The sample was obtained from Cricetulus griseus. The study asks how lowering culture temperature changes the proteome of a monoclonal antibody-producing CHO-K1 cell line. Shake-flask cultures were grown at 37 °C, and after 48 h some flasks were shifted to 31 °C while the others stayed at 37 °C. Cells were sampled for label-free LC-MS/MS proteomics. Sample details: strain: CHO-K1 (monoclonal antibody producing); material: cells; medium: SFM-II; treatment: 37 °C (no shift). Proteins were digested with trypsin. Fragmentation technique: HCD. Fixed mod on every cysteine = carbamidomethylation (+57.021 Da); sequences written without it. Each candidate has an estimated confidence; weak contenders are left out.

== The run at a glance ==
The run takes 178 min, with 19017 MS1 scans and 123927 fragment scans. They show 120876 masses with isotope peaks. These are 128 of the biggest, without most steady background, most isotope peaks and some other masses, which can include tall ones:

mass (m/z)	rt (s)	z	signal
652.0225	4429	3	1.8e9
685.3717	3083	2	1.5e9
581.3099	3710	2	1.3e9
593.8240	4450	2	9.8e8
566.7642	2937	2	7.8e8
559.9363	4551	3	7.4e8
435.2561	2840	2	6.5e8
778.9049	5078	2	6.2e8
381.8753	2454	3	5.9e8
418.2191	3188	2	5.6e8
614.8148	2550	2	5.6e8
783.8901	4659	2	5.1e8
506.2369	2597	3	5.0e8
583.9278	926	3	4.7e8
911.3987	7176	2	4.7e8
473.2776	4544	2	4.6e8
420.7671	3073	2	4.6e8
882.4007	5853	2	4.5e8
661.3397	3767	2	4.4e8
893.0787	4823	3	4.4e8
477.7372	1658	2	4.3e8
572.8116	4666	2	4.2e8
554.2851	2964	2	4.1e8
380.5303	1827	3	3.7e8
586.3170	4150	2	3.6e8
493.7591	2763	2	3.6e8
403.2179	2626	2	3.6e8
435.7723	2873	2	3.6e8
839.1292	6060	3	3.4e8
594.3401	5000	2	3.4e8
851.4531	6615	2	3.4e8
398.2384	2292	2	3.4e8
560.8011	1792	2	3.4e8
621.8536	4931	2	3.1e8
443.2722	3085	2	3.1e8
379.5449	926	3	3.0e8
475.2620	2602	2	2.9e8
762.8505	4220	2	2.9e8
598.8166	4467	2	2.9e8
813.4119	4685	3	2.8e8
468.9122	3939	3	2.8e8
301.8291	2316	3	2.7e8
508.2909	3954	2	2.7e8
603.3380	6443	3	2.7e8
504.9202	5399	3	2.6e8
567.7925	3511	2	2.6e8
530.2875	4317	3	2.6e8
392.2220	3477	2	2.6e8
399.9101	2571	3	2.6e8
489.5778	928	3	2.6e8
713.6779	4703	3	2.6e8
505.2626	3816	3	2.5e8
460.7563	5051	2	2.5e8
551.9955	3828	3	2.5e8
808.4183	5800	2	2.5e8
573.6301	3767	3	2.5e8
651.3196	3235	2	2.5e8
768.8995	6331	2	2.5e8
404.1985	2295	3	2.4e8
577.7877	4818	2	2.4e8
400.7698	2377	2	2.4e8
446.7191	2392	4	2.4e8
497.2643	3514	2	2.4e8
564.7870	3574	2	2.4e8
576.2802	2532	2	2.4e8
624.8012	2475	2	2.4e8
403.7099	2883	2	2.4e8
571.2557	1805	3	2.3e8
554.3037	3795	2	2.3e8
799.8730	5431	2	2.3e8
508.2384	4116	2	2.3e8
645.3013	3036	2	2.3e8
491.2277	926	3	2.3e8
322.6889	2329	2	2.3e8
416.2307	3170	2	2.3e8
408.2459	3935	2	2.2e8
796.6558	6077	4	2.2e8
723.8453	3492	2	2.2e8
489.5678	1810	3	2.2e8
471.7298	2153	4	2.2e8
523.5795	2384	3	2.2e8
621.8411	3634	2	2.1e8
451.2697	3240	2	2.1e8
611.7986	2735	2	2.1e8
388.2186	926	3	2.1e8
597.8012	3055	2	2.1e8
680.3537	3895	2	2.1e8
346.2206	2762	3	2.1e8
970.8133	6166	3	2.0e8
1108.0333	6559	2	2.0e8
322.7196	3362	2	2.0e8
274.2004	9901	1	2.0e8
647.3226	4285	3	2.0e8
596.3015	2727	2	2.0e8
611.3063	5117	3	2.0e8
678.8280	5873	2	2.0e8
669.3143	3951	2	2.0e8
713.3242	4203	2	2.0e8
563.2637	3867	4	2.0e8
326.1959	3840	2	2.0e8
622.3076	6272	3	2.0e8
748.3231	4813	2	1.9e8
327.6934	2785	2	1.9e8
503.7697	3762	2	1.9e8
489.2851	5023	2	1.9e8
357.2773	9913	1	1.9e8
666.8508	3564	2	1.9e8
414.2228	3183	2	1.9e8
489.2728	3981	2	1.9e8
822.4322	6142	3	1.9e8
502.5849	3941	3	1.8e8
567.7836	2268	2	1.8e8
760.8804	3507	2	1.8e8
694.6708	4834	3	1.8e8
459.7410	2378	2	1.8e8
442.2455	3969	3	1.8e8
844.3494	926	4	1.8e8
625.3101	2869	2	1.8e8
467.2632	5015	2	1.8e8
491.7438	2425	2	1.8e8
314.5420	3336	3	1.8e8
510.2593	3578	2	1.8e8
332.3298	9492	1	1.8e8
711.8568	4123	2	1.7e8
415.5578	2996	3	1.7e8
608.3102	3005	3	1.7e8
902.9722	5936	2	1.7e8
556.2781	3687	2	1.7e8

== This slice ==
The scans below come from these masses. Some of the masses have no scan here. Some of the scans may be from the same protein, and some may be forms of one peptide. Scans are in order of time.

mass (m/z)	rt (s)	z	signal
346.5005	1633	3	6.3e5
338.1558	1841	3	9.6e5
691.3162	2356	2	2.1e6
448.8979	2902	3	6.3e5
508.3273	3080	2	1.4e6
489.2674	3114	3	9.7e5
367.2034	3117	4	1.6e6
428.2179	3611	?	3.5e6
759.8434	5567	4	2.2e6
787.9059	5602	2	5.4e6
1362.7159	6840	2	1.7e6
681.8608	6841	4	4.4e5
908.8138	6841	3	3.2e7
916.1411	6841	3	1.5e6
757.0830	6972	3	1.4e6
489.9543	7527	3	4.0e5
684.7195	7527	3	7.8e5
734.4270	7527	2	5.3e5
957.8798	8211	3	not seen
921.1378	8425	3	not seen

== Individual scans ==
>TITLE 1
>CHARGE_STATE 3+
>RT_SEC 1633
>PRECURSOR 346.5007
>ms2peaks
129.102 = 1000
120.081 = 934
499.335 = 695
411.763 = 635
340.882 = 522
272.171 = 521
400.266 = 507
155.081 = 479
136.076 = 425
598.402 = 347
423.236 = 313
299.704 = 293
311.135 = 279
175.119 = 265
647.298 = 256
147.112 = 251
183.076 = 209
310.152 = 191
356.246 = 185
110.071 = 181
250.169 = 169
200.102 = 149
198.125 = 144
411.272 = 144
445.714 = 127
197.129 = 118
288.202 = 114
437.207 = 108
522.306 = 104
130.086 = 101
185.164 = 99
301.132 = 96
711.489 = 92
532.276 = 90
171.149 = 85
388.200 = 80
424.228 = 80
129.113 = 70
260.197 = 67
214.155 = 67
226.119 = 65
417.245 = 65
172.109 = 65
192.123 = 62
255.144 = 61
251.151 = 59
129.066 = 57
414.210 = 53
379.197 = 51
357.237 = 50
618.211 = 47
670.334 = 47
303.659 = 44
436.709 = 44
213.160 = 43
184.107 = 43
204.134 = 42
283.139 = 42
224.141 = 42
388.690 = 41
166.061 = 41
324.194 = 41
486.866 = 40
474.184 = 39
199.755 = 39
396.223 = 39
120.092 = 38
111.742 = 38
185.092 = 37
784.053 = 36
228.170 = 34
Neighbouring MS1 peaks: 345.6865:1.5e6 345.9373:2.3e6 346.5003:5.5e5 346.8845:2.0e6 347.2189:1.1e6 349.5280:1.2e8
Proposed sequence: FDKDDEIR
Match confidence: 0.99
Could also be: nothing close
Source protein: Translational activator GCN1-like protein (H671_4g13390, A0A061I4X0)
Peak labels:
y1: 175.119
y2: 288.202
y3: 417.245
y4: 532.276
y5: 647.298
y6 2+: 388.200
y7 2+: 445.714
y6-H2O 2+: 379.197
y7-H2O 2+: 436.709
int DKDD: 474.184
imm F: 120.081
imm R: 129.113
Probably mixed in: QAQIVVKPR, charge 3, m/z 346.88; its peaks: b2 200.102, y2 272.171, y3 400.266, y4 499.335, y5 598.402, y6 711.489

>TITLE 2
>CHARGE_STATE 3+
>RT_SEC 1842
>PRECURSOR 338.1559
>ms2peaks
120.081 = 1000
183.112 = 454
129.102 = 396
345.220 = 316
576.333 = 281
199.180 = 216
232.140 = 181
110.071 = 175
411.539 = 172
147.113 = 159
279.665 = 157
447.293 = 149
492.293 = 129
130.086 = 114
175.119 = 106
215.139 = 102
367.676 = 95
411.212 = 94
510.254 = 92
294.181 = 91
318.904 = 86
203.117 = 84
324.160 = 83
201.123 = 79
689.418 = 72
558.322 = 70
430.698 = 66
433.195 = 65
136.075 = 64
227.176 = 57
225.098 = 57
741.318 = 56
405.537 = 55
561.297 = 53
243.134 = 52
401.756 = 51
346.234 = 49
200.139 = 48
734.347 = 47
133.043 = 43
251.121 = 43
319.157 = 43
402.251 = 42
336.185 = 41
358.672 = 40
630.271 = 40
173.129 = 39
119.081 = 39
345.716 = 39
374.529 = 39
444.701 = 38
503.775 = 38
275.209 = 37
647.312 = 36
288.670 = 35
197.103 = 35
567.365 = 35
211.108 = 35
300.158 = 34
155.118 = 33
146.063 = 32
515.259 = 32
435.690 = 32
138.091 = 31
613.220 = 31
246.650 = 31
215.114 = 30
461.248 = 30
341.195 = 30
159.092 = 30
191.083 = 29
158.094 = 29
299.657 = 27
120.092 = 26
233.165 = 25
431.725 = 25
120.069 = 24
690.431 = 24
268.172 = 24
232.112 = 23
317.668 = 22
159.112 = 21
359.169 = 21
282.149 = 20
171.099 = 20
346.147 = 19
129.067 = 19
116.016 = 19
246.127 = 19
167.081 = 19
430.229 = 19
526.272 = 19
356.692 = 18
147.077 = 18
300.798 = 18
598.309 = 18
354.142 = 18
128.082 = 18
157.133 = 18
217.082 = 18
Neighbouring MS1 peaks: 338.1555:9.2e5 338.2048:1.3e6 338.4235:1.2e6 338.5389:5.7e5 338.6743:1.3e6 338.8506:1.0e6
Proposed sequence: FMSHSEFK
Match confidence: 0.99
Could also be: nothing close
Source protein: Translational activator GCN1-like protein (H671_4g13390, A0A061I4X0)
Peak labels:
y1: 147.113
y2: 294.181
y4: 510.254
y5: 647.312
y5 2+: 324.160
y6: 734.347
y6 2+: 367.676
y7 2+: 433.195
y1-H2O: 129.102
y1-NH3: 130.086
y6-H2O 2+: 358.672
a2: 251.121
int HSE: 354.142
imm H: 110.071
imm F: 120.081

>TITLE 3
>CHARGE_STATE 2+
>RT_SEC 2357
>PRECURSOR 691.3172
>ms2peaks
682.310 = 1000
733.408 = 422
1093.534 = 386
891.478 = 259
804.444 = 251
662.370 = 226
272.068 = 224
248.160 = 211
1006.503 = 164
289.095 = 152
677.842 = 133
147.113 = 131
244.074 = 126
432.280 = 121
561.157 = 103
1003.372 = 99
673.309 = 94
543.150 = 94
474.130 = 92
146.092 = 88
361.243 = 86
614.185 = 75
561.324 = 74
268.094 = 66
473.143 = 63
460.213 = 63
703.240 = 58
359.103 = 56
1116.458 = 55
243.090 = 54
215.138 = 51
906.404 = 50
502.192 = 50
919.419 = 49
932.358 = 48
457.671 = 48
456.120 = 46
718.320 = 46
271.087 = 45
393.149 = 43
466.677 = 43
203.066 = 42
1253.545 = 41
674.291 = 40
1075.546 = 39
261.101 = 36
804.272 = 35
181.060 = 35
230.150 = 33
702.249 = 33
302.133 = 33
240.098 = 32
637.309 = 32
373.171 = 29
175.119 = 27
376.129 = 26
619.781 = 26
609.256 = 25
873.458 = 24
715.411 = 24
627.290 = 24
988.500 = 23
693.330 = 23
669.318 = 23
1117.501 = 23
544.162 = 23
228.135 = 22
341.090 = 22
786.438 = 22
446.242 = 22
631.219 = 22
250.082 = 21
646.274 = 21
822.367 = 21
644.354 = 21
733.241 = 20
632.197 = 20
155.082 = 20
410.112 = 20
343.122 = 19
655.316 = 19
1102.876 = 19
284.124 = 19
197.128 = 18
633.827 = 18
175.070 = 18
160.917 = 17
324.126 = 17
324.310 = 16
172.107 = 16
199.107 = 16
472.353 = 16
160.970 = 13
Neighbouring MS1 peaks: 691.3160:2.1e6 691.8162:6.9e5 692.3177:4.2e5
Proposed sequence: QCSDSAATEALTK
Match confidence: 0.99
Could also be: nothing close
Source protein: Translational activator GCN1-like protein (H671_4g13390, A0A061I4X0)
Peak labels:
y1: 147.113
y2: 248.160
y3: 361.243
y4: 432.280
y5: 561.324
y6: 662.370
y7: 733.408
y8: 804.444
y9: 891.478
y9 2+: 446.242
y10: 1006.503
y11: 1093.534
y12 2+: 627.290
b2: 289.095
b3: 376.129
y2-H2O: 230.150
y6-H2O: 644.354
y8-H2O: 786.438
y9-H2O: 873.458
y10-H2O: 988.500
b2-H2O: 271.087
b2-NH3: 272.068
b3-NH3: 359.103
b4-H2O: 473.143
b4-NH3: 474.130
b5-NH3: 561.157
b6-H2O: 631.219
b6-NH3: 632.197
b7-H2O: 702.249
b7-NH3: 703.240
b10-H2O: 1003.372
b11-H2O: 1116.458
a2: 261.101
precursor-H2O 2+: 682.310
int SD-CO: 175.070
int LT-H2O: 197.128
int SD: 203.066
int LT: 215.138
int ATE-H2O: 284.124
int ATE: 302.133
int AATE: 373.171

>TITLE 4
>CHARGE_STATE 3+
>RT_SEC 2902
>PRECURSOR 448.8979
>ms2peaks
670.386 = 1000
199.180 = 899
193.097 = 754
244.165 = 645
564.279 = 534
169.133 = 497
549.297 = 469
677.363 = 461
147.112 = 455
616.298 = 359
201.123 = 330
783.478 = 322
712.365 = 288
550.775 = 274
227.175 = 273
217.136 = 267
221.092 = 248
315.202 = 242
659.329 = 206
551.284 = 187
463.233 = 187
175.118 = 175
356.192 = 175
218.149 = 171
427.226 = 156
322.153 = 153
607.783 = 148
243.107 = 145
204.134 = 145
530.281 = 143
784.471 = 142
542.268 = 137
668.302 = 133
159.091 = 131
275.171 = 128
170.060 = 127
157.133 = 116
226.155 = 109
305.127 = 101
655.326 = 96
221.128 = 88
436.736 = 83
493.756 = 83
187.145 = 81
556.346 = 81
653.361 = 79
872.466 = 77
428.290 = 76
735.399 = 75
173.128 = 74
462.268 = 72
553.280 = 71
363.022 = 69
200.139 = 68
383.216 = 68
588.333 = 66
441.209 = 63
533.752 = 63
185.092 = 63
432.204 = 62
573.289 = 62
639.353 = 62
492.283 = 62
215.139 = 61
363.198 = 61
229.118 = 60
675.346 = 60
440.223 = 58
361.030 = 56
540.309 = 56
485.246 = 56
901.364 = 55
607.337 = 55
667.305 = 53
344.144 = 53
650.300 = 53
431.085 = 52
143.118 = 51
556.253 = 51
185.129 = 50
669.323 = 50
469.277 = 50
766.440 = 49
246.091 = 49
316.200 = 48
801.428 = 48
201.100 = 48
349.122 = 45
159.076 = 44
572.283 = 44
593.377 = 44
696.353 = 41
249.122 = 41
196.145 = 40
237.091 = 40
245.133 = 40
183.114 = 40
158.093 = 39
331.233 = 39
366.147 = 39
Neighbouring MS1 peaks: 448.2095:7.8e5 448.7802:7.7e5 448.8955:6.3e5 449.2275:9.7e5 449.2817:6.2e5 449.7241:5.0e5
Proposed sequence: LMNNHQFELAK
Match confidence: 0.90
Could also be: nothing close
Source protein: UDP-N-acetylglucosamine transferase subunit ALG13 (Alg13, A0A9J7KDB4)
Peak labels:
y1: 147.112
y2: 218.149
y3: 331.233
y5: 607.337
y6: 735.399
y7: 872.466
y7 2+: 436.736
y8 2+: 493.756
y9 2+: 550.775
y10 2+: 616.298
b2: 245.133
b9 2+: 564.279
y2-H2O: 200.139
y2-NH3: 201.123
y8-NH3 2+: 485.246
y9-NH3 2+: 542.268
y10-NH3 2+: 607.783
a2: 217.136
Probably mixed in: TKDDIIEFAHR, charge 3, m/z 448.90; its peaks: y1 175.118, y3 383.216, y4 530.281, b5 573.289, y5 659.329

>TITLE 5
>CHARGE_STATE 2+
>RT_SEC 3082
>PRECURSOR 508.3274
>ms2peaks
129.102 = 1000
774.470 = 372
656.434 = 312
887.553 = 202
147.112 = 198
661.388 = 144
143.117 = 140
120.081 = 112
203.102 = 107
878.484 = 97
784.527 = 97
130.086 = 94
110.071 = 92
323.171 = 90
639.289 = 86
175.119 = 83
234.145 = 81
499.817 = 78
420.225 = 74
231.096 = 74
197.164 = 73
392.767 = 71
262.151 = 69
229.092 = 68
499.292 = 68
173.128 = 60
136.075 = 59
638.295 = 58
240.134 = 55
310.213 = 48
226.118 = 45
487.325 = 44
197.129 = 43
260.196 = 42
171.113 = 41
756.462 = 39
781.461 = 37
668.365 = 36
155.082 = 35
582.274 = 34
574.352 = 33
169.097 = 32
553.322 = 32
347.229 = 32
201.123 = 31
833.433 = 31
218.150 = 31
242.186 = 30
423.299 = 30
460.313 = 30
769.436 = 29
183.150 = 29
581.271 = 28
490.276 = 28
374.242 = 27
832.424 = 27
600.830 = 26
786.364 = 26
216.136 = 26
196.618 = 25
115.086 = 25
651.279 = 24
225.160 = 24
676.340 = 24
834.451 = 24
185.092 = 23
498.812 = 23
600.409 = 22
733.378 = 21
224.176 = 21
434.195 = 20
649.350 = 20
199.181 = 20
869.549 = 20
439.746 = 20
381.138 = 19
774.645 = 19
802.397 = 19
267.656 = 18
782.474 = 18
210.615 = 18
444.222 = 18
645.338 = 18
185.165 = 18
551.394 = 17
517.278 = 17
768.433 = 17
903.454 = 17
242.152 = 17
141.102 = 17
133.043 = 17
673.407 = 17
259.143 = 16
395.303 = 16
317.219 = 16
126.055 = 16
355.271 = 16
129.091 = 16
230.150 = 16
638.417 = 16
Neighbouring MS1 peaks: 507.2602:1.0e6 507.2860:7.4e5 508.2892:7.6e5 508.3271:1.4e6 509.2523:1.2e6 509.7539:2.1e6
Proposed sequence: KLLSSLGGIK
Match confidence: 0.99
Could also be: nothing close
Source protein: Translational activator GCN1-like protein (H671_4g13390, A0A061I4X0)
Peak labels:
y1: 147.112
y2: 260.196
y3: 317.219
y4: 374.242
y5: 487.325
y6: 574.352
y7: 661.388
y8: 774.470
y9: 887.553
b2: 242.186
b3: 355.271
b8: 756.462
b9: 869.549
y1-H2O: 129.102
y1-NH3: 130.086
b2-H2O: 224.176
b2-NH3: 225.160
precursor-NH3 2+: 499.817

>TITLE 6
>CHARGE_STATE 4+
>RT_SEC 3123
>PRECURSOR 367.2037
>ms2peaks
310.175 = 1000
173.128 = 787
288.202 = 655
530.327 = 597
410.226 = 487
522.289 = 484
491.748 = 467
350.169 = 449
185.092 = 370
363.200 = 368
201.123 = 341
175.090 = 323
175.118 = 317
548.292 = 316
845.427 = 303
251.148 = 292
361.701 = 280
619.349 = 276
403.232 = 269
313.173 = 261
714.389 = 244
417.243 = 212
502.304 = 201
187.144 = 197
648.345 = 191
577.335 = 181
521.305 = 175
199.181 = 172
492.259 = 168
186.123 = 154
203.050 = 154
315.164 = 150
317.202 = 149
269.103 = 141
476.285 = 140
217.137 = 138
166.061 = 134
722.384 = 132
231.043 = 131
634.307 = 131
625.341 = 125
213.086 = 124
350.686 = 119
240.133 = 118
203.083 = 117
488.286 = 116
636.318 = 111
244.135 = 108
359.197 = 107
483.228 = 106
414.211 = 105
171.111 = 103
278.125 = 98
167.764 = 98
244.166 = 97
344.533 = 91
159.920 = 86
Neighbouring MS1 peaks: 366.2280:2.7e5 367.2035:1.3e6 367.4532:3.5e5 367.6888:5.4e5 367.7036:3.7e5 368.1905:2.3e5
Proposed sequence: AVSLLHMHTITSR
Match confidence: 0.99
Could also be: nothing close
Source protein: Translational activator GCN1-like protein (H671_4g13390, A0A061I4X0)
Peak labels:
y1: 175.118
y3: 363.200
y4: 476.285
y5: 577.335
y6: 714.389
y7: 845.427
y8 2+: 491.748
y9 2+: 548.292
y11 2+: 648.345
b2: 171.111
y7-H2O 2+: 414.211
y8-NH3 2+: 483.228
b3-H2O: 240.133

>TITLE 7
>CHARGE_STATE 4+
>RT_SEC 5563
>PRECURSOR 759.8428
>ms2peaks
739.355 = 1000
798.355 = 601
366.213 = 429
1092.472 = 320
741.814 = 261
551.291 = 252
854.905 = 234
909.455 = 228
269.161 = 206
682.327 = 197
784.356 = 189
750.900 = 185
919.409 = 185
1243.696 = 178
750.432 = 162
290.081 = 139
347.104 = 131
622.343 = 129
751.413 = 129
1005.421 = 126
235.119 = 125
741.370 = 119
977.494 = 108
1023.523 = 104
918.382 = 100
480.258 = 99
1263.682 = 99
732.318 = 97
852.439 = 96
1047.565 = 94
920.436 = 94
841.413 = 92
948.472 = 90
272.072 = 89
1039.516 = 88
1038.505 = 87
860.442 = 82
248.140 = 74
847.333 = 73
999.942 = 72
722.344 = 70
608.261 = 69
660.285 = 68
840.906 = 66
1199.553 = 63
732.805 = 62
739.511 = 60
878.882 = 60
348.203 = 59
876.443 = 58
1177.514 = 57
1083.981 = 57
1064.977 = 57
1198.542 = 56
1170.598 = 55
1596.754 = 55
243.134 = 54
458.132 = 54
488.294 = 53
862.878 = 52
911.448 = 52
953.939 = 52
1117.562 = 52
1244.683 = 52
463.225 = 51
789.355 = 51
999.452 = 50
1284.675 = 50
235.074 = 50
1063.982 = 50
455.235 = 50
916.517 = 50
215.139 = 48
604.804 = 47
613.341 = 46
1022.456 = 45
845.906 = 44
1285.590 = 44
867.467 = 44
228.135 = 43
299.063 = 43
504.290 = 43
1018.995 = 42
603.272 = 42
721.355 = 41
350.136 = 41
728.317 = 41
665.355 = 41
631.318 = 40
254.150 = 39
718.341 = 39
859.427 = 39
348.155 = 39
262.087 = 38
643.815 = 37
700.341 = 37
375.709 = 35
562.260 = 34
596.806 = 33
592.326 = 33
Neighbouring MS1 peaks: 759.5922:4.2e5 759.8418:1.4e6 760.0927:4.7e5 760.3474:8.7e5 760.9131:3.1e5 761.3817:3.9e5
Proposed sequence: KSEEEEDASKDAYIIECEGIGMANPHL with an M+1 precursor
Match confidence: 0.99
Could also be: nothing close
Source protein: RNA 3'-terminal phosphate cyclase (LOC100760159, A0A9J7F9S2)
Peak labels:
y2: 269.161
y3: 366.213
y4: 480.258
y5: 551.291
y6: 682.327
y7: 739.355
y8: 852.439
y9: 909.455
y9 2+: 455.235
y10: 1038.505
y11: 1198.542
b5: 603.272
b6: 732.318
b7: 847.333
b8: 918.382
b12 2+: 660.285
b13 2+: 741.814
b14 2+: 798.355
b15 2+: 854.905
b16 2+: 919.409
b17 2+: 999.452
b19 2+: 1092.472
b21 2+: 1177.514
y3-H2O: 348.203
y4-NH3: 463.225
b13-H2O 2+: 732.805
b14-H2O 2+: 789.355
b15-H2O 2+: 845.906
int IE-CO: 215.139
int GIG: 228.135
int PH: 235.119
int IE: 243.134
int EC-CO: 262.087
int EC-H2O: 272.072
int EC: 290.081
int CEG: 347.104
int DAY: 350.136
y10 iso1: 1039.516
y11 iso1: 1199.553

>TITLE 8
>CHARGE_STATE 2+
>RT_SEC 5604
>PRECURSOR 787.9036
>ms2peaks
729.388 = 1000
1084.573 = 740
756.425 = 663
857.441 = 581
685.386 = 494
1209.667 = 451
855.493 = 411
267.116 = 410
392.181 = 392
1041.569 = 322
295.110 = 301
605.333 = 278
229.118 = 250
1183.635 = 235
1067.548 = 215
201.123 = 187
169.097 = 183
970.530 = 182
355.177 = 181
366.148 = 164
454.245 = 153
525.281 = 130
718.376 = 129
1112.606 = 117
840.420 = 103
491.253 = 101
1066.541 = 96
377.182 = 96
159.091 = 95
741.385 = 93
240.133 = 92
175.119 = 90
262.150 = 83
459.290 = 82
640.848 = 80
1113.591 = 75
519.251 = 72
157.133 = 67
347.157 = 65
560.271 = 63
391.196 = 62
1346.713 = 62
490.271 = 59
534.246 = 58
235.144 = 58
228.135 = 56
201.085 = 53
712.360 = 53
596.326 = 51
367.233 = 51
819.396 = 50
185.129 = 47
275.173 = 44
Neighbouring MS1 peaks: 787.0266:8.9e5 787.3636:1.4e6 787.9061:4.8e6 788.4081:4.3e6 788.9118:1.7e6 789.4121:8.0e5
Proposed sequence: DLYVNIQPLQESR
Match confidence: 0.90
Could also be: nothing close
Source protein: RNA 3'-terminal phosphate cyclase (LOC100760159, A0A9J7F9S2)
Peak labels:
y1: 175.119
y2: 262.150
y3: 391.196
y4: 519.251
y6: 729.388
y7: 857.441
y8: 970.530
y9: 1084.573
y10: 1183.635
y11: 1346.713
b2: 229.118
b3: 392.181
b4: 491.253
b6: 718.376
y6-NH3: 712.360
y7-NH3: 840.420
y9-NH3: 1067.548
a2: 201.123
int NI: 228.135
int YVN: 377.182
Probably mixed in: MYAPAWVAPEALQK, charge 2, m/z 787.90; its peaks: y2 275.173, b2 295.110, b3 366.148, y4 459.290, y6 685.386, y7 756.425, y8 855.493, y9 1041.569, y10 1112.606, y11 1209.667

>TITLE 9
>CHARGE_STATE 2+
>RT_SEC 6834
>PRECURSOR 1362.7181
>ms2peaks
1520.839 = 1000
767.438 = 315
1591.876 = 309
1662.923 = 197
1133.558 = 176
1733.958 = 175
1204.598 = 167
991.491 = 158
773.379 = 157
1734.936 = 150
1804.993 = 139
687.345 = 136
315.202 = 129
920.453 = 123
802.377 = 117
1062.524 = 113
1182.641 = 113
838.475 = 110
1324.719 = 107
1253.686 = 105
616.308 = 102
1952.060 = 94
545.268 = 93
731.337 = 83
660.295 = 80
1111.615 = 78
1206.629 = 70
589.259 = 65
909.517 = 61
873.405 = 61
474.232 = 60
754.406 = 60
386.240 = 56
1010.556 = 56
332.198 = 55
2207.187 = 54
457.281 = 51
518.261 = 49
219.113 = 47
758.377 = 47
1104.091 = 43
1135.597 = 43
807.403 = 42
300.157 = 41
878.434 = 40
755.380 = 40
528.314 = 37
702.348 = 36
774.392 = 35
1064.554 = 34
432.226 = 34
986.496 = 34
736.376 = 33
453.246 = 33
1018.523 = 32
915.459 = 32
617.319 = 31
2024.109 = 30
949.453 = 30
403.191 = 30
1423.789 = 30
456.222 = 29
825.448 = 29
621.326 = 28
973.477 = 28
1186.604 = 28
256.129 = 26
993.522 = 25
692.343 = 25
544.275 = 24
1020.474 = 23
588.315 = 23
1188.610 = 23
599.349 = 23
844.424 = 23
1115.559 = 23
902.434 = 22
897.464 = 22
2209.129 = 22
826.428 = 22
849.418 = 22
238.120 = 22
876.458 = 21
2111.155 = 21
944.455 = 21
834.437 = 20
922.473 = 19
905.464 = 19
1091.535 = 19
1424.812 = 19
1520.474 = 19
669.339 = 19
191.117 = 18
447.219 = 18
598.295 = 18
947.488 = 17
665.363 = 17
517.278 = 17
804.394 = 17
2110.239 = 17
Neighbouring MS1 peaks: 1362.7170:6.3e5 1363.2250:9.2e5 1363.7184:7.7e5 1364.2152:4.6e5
Proposed sequence: AFLADPSAFAAAAPVAAATTAAPAAAAAPAK
Match confidence: 0.99
Could also be: nothing close
Source protein: Translational activator GCN1-like protein (H671_4g13390, A0A061I4X0)
Peak labels:
y3: 315.202
y4: 386.240
y5: 457.281
y6: 528.314
y7: 599.349
y9: 767.438
y10: 838.475
y11: 909.517
y12: 1010.556
y13: 1111.615
y14: 1182.641
y15: 1253.686
y16: 1324.719
y17: 1423.789
y18: 1520.839
y19: 1591.876
y20: 1662.923
y21: 1733.958
y22: 1804.993
y23: 1952.060
y26: 2207.187
y26 2+: 1104.091
b2: 219.113
b3: 332.198
b5: 518.261
b7: 702.348
b8: 773.379
b9: 920.453
b10: 991.491
b11: 1062.524
b12: 1133.558
b13: 1204.598
y12-NH3: 993.522
y28-NH3 2+: 1188.610
b8-H2O: 755.380
b9-H2O: 902.434
b10-H2O: 973.477
b12-H2O: 1115.559
b13-H2O: 1186.604
a2: 191.117
int PSA-H2O: 238.120
int PSA: 256.129
int LAD: 300.157
int PAAAAA: 453.246
int PSAFA: 474.232
int PSAFAA: 545.268

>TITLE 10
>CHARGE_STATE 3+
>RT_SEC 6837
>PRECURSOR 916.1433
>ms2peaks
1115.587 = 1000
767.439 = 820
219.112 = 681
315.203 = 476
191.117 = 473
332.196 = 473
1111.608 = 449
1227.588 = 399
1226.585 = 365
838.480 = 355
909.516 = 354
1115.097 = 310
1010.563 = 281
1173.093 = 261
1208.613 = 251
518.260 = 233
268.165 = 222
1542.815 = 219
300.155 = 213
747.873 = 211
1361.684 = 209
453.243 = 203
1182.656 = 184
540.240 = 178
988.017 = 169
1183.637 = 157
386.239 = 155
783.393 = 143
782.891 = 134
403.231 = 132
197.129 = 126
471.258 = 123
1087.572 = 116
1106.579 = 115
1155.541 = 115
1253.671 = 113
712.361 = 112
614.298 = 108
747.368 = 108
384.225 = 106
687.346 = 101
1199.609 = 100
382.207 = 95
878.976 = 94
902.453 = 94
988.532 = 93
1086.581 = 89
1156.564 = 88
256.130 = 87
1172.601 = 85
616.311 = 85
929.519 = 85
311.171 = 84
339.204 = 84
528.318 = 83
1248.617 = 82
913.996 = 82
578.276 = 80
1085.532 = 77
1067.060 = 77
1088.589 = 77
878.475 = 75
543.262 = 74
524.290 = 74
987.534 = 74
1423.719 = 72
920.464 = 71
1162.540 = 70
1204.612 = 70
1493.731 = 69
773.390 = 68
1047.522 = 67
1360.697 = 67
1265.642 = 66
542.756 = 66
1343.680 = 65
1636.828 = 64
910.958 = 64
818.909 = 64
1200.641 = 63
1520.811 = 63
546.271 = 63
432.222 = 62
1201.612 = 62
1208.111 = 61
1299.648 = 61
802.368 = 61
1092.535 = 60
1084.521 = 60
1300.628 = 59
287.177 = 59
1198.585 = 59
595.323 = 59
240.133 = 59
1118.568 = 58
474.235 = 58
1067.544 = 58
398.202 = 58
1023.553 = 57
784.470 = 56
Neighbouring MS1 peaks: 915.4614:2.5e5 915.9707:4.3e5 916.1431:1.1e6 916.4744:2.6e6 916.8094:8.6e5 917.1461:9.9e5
Proposed sequence: no peptide assigned

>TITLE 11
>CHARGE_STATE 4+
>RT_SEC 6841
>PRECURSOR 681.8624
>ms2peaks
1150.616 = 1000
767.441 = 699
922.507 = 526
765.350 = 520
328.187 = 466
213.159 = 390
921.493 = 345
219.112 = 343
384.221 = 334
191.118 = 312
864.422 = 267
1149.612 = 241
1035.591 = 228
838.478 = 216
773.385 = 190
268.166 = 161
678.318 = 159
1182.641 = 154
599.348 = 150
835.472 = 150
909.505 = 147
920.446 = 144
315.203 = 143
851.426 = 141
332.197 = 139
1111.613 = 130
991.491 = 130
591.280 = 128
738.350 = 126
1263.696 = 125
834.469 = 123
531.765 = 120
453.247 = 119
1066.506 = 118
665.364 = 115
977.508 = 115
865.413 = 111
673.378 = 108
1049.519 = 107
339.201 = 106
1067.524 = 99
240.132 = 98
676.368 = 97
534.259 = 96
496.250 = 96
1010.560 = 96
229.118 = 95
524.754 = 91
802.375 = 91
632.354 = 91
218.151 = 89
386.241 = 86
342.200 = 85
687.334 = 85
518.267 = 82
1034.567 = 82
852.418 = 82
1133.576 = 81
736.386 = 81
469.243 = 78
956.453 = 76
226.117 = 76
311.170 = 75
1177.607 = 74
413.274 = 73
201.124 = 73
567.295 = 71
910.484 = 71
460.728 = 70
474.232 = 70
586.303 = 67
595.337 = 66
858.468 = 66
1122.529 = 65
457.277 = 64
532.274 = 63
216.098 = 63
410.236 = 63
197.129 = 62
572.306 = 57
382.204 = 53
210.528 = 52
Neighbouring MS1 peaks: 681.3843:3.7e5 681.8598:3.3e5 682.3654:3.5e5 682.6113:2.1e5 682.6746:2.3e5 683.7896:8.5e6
The same neutral mass as scan 9, in a different charge state and at about the same time. The peaks in common include scan 9's y5, y7, y9, y10, y11, y12, y13 and y14.
Proposed sequence: AFLADPSAFAAAAPVAAATTAAPAAAAAPAK
Match confidence: 0.99
Could also be: nothing close
Source protein: Translational activator GCN1-like protein (H671_4g13390, A0A061I4X0)
Peak labels:
y2: 218.151
y3: 315.203
y4: 386.241
y5: 457.277
y7: 599.348
y9: 767.441
y9 2+: 384.221
y10: 838.478
y11: 909.505
y12: 1010.560
y13: 1111.613
y14: 1182.641
b2: 219.112
b3: 332.197
b5: 518.267
b8: 773.385
b9: 920.446
b10: 991.491
b12: 1133.576
y2-NH3: 201.124
y21-H2O 2+: 858.468
a2: 191.118
int AAP: 240.132
int APV: 268.166
int AAAP: 311.170
int AAPV: 339.201
int PAAAAA: 453.247
int PSAFA: 474.232

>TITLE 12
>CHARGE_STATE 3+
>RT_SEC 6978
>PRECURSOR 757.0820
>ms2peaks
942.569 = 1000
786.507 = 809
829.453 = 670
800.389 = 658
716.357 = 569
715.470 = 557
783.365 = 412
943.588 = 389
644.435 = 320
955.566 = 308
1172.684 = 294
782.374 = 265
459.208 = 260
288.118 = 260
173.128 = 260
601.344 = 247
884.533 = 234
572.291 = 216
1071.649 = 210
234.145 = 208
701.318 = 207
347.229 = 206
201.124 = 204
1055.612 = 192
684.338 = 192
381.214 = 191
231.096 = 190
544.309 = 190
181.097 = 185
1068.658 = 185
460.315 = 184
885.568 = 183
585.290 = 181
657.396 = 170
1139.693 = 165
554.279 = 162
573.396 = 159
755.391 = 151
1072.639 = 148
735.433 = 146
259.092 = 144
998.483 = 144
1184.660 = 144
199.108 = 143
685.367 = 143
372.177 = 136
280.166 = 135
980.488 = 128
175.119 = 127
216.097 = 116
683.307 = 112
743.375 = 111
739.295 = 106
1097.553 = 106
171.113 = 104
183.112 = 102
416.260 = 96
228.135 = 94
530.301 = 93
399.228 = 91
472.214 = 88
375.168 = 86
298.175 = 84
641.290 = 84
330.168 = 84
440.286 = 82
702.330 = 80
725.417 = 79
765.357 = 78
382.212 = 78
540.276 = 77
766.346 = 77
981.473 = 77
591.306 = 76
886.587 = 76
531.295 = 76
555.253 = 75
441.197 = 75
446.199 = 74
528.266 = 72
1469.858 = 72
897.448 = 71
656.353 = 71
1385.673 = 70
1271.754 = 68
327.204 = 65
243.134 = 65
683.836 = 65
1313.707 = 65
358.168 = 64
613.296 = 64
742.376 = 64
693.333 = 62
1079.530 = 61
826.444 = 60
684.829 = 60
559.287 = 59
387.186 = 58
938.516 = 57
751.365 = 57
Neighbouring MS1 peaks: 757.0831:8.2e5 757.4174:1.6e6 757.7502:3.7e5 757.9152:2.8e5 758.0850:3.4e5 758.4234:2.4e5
Proposed sequence: AASQNTQVPTVTEGVAAALLLSK
Match confidence: 0.99
Could also be: nothing close
Source protein: Translational activator GCN1-like protein (H671_4g13390, A0A061I4X0)
Peak labels:
y2: 234.145
y3: 347.229
y4: 460.315
y5: 573.396
y6: 644.435
y7: 715.470
y8: 786.507
y9: 885.568
y11: 1071.649
y12: 1172.684
y13: 1271.754
y15: 1469.858
y15 2+: 735.433
b4: 358.168
b5: 472.214
b7: 701.318
b8: 800.389
b9: 897.448
b10: 998.483
b11: 1097.553
b6-H2O: 555.253
b7-H2O: 683.307
b8-H2O: 782.374
b8-NH3: 783.365
b10-H2O: 980.488
b10-NH3: 981.473
b11-H2O: 1079.530
int GVA: 228.135
int VPT-H2O: 280.166
int TEG: 288.118
int VPT: 298.175
int AAAL: 327.204
int VTEG: 387.186
int PTVTE: 528.266
int PTVTEG: 585.290
Probably mixed in: SLEELLLDANQLR, charge 2, m/z 757.41; its peaks: y1 175.119, b2 201.124, b3 330.168, y3 416.260, b4 459.208, y4 530.301, b5 572.291, y5 601.344, y7 829.453, y9 1055.612, y10 1184.660, y11 1313.707

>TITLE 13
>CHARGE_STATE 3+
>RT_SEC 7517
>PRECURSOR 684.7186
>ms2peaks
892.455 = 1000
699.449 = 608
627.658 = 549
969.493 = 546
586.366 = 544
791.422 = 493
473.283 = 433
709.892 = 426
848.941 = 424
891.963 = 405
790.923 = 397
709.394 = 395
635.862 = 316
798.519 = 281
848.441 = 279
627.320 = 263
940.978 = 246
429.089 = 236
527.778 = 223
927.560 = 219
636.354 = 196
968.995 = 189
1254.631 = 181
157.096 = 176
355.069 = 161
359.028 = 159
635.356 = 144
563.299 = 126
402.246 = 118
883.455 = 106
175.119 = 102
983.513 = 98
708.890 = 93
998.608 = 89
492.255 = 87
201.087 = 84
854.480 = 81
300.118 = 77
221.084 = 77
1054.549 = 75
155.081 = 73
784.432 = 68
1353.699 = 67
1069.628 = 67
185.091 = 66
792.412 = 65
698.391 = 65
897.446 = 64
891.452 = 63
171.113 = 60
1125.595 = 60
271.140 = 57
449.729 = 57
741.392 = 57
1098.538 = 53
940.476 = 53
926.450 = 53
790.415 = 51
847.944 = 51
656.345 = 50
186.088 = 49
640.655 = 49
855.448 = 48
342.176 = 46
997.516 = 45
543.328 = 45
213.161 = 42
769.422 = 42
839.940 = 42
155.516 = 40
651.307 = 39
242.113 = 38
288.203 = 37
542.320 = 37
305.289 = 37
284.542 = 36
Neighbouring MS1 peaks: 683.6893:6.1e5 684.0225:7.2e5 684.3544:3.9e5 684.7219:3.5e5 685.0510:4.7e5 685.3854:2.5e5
Proposed sequence: GVNADKVGIEAAEVLLANLR
Match confidence: 0.99
Could also be: nothing close
Source protein: RNA 3'-terminal phosphate cyclase (LOC100760159, A0A9J7F9S2)
Peak labels:
y1: 175.119
y2: 288.203
y3: 402.246
y4: 473.283
y5: 586.366
y6: 699.449
y7: 798.519
y8: 927.560
y9: 998.608
y10: 1069.628
b2: 157.096
b3: 271.140
b4: 342.176
b8: 741.392
b9: 854.480
b10: 983.513
b10 2+: 492.255
b11: 1054.549
b11 2+: 527.778
b12: 1125.595
b12 2+: 563.299
b13: 1254.631
b14: 1353.699

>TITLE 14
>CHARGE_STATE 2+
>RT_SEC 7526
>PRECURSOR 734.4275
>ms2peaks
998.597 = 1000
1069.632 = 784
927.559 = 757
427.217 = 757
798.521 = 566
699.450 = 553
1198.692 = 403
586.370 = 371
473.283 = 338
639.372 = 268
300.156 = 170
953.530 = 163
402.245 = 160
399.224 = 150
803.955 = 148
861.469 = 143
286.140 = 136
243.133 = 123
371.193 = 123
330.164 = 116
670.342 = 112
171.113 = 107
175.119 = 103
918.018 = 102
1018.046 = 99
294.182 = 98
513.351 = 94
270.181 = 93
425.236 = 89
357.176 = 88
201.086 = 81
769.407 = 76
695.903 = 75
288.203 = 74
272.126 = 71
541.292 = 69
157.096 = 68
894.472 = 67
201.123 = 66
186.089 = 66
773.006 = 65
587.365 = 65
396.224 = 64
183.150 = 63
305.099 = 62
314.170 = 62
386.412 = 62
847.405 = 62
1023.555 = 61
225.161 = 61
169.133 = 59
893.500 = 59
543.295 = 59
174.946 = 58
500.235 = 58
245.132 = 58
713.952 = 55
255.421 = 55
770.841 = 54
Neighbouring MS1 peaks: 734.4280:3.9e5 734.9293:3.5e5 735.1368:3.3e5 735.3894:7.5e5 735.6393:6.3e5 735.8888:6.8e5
Against scan 13, this peptide measures about 584.29 Da lighter. The peaks in common include scan 13's y3, y4, y5, y6, y7, y8, y9 and y10. Moved by the same mass: that scan's b8 to 157.096 (b2 here), b9 to 270.181 (b3 here), b10 to 399.224 (b4 here), b12 to 541.292 (b6 here), b13 to 670.342 (b7 here).
Proposed sequence: VGIEAAEVLLANLR
Match confidence: 0.99
Could also be: nothing close
Source protein: RNA 3'-terminal phosphate cyclase (LOC100760159, A0A9J7F9S2)
Peak labels:
y1: 175.119
y2: 288.203
y3: 402.245
y4: 473.283
y5: 586.370
y6: 699.450
y7: 798.521
y8: 927.559
y9: 998.597
y10: 1069.632
b2: 157.096
b3: 270.181
b4: 399.224
b6: 541.292
b7: 670.342
b8: 769.407
int GI: 171.113
int EA: 201.086
int IE: 243.133
int EAA: 272.126
int GIE: 300.156
int IEA: 314.170
int GIEA: 371.193

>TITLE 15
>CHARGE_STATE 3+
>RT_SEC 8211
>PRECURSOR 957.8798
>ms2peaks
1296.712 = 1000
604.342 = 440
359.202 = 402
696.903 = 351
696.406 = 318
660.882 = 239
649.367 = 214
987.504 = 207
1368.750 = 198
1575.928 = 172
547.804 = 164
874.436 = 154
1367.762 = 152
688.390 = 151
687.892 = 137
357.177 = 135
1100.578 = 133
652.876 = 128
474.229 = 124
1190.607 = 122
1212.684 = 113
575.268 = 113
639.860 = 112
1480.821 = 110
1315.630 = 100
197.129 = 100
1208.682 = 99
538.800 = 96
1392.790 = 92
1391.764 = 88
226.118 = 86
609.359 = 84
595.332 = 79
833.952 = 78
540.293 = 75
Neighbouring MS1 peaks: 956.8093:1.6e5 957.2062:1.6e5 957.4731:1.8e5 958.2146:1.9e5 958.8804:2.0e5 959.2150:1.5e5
Proposed sequence: QIGSVIRNPEILAIAPVLLDALTDPSR
Match confidence: 0.90
Could also be: nothing close
Source protein: Translational activator GCN1-like protein (H671_4g13390, A0A061I4X0)
Peak labels:
y3: 359.202
y4: 474.229
y5: 575.268
y8: 874.436
y9: 987.504
y10: 1100.578
y12: 1296.712
y13: 1367.762
y14: 1480.821
b10 2+: 547.804
b11 2+: 604.342
b12 2+: 660.882
b13 2+: 696.406
b15: 1575.928
y12-H2O 2+: 639.860
b10-H2O 2+: 538.800
b11-H2O 2+: 595.332
b13-NH3 2+: 687.892
int PV: 197.129
int PVLLDA: 609.359
b13-NH3 2+ iso1: 688.390
b13 2+ iso1: 696.903

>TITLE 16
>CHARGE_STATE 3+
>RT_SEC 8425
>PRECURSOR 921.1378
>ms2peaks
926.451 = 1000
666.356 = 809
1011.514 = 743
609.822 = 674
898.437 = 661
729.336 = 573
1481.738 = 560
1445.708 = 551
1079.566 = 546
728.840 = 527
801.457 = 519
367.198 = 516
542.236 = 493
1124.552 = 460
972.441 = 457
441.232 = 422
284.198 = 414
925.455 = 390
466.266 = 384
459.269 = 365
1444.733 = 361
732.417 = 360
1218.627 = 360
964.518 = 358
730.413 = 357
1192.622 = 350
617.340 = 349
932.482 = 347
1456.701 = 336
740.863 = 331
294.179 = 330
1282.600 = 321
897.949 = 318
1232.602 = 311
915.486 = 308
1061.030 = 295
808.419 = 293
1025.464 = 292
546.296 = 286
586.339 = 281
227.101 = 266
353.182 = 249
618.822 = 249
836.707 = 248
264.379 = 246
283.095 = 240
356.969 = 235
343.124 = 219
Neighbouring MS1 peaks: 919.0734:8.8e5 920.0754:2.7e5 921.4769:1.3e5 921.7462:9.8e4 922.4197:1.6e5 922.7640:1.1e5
Proposed sequence: HGGTVDEYLQDQLIIFMALANGISR
Match confidence: 0.90
Could also be: nothing close
Source protein: RNA 3'-terminal phosphate cyclase (LOC100760159, A0A9J7F9S2)
Peak labels:
y5: 546.296
y6: 617.340
y7: 730.413
y8: 801.457
y9: 932.482
y10: 1079.566
b9: 972.441
b13 2+: 728.840
y9-NH3: 915.486
b10-NH3 2+: 542.236
b13 2+ iso1: 729.336

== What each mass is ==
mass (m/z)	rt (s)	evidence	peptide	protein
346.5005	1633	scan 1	FDKDDEIR	Translational activator GCN1-like protein (A0A061I4X0)
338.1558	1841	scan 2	FMSHSEFK	Translational activator GCN1-like protein (A0A061I4X0)
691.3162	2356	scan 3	QCSDSAATEALTK	Translational activator GCN1-like protein (A0A061I4X0)
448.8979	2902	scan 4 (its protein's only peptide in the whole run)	LMNNHQFELAK	Alg13 (rests on one peptide)
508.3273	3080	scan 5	KLLSSLGGIK	Translational activator GCN1-like protein (A0A061I4X0)
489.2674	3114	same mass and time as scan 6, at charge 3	AVSLLHMHTITSR	Translational activator GCN1-like protein (A0A061I4X0)
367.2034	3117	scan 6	AVSLLHMHTITSR	Translational activator GCN1-like protein (A0A061I4X0)
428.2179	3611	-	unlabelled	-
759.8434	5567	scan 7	KSEEEEDASKDAYIIECEGIGMANPHL with an M+1 precursor	RNA 3'-terminal phosphate cyclase (A0A9J7F9S2)
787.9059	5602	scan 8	DLYVNIQPLQESR	RNA 3'-terminal phosphate cyclase (A0A9J7F9S2)
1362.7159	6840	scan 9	AFLADPSAFAAAAPVAAATTAAPAAAAAPAK	Translational activator GCN1-like protein (A0A061I4X0)
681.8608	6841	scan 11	AFLADPSAFAAAAPVAAATTAAPAAAAAPAK	Translational activator GCN1-like protein (A0A061I4X0)
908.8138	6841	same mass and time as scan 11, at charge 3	AFLADPSAFAAAAPVAAATTAAPAAAAAPAK	Translational activator GCN1-like protein (A0A061I4X0)
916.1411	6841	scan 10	unlabelled	-
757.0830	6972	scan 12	AASQNTQVPTVTEGVAAALLLSK	Translational activator GCN1-like protein (A0A061I4X0)
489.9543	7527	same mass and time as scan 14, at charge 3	VGIEAAEVLLANLR	RNA 3'-terminal phosphate cyclase (A0A9J7F9S2)
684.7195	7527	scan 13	GVNADKVGIEAAEVLLANLR	RNA 3'-terminal phosphate cyclase (A0A9J7F9S2)
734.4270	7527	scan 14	VGIEAAEVLLANLR	RNA 3'-terminal phosphate cyclase (A0A9J7F9S2)
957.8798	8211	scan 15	QIGSVIRNPEILAIAPVLLDALTDPSR	Translational activator GCN1-like protein (A0A061I4X0)
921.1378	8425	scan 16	HGGTVDEYLQDQLIIFMALANGISR	RNA 3'-terminal phosphate cyclase (A0A9J7F9S2)

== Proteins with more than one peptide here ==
- Scans 1, 2, 3, 5, 6, 9, 11, 12 and 15: 8 peptides of Translational activator GCN1-like protein (H671_4g13390, A0A061I4X0). These scans cover residues 102-132, 401-408, 472-484, 620-642, 734-743, 1089-1101, 1275-1282 and 1704-1730 of its 2654 residues.
- Scans 7, 8, 13, 14 and 16: 5 peptides of RNA 3'-terminal phosphate cyclase (LOC100760159, A0A9J7F9S2). These scans cover residues 224-236, 267-311 and 340-366 of its 366 residues.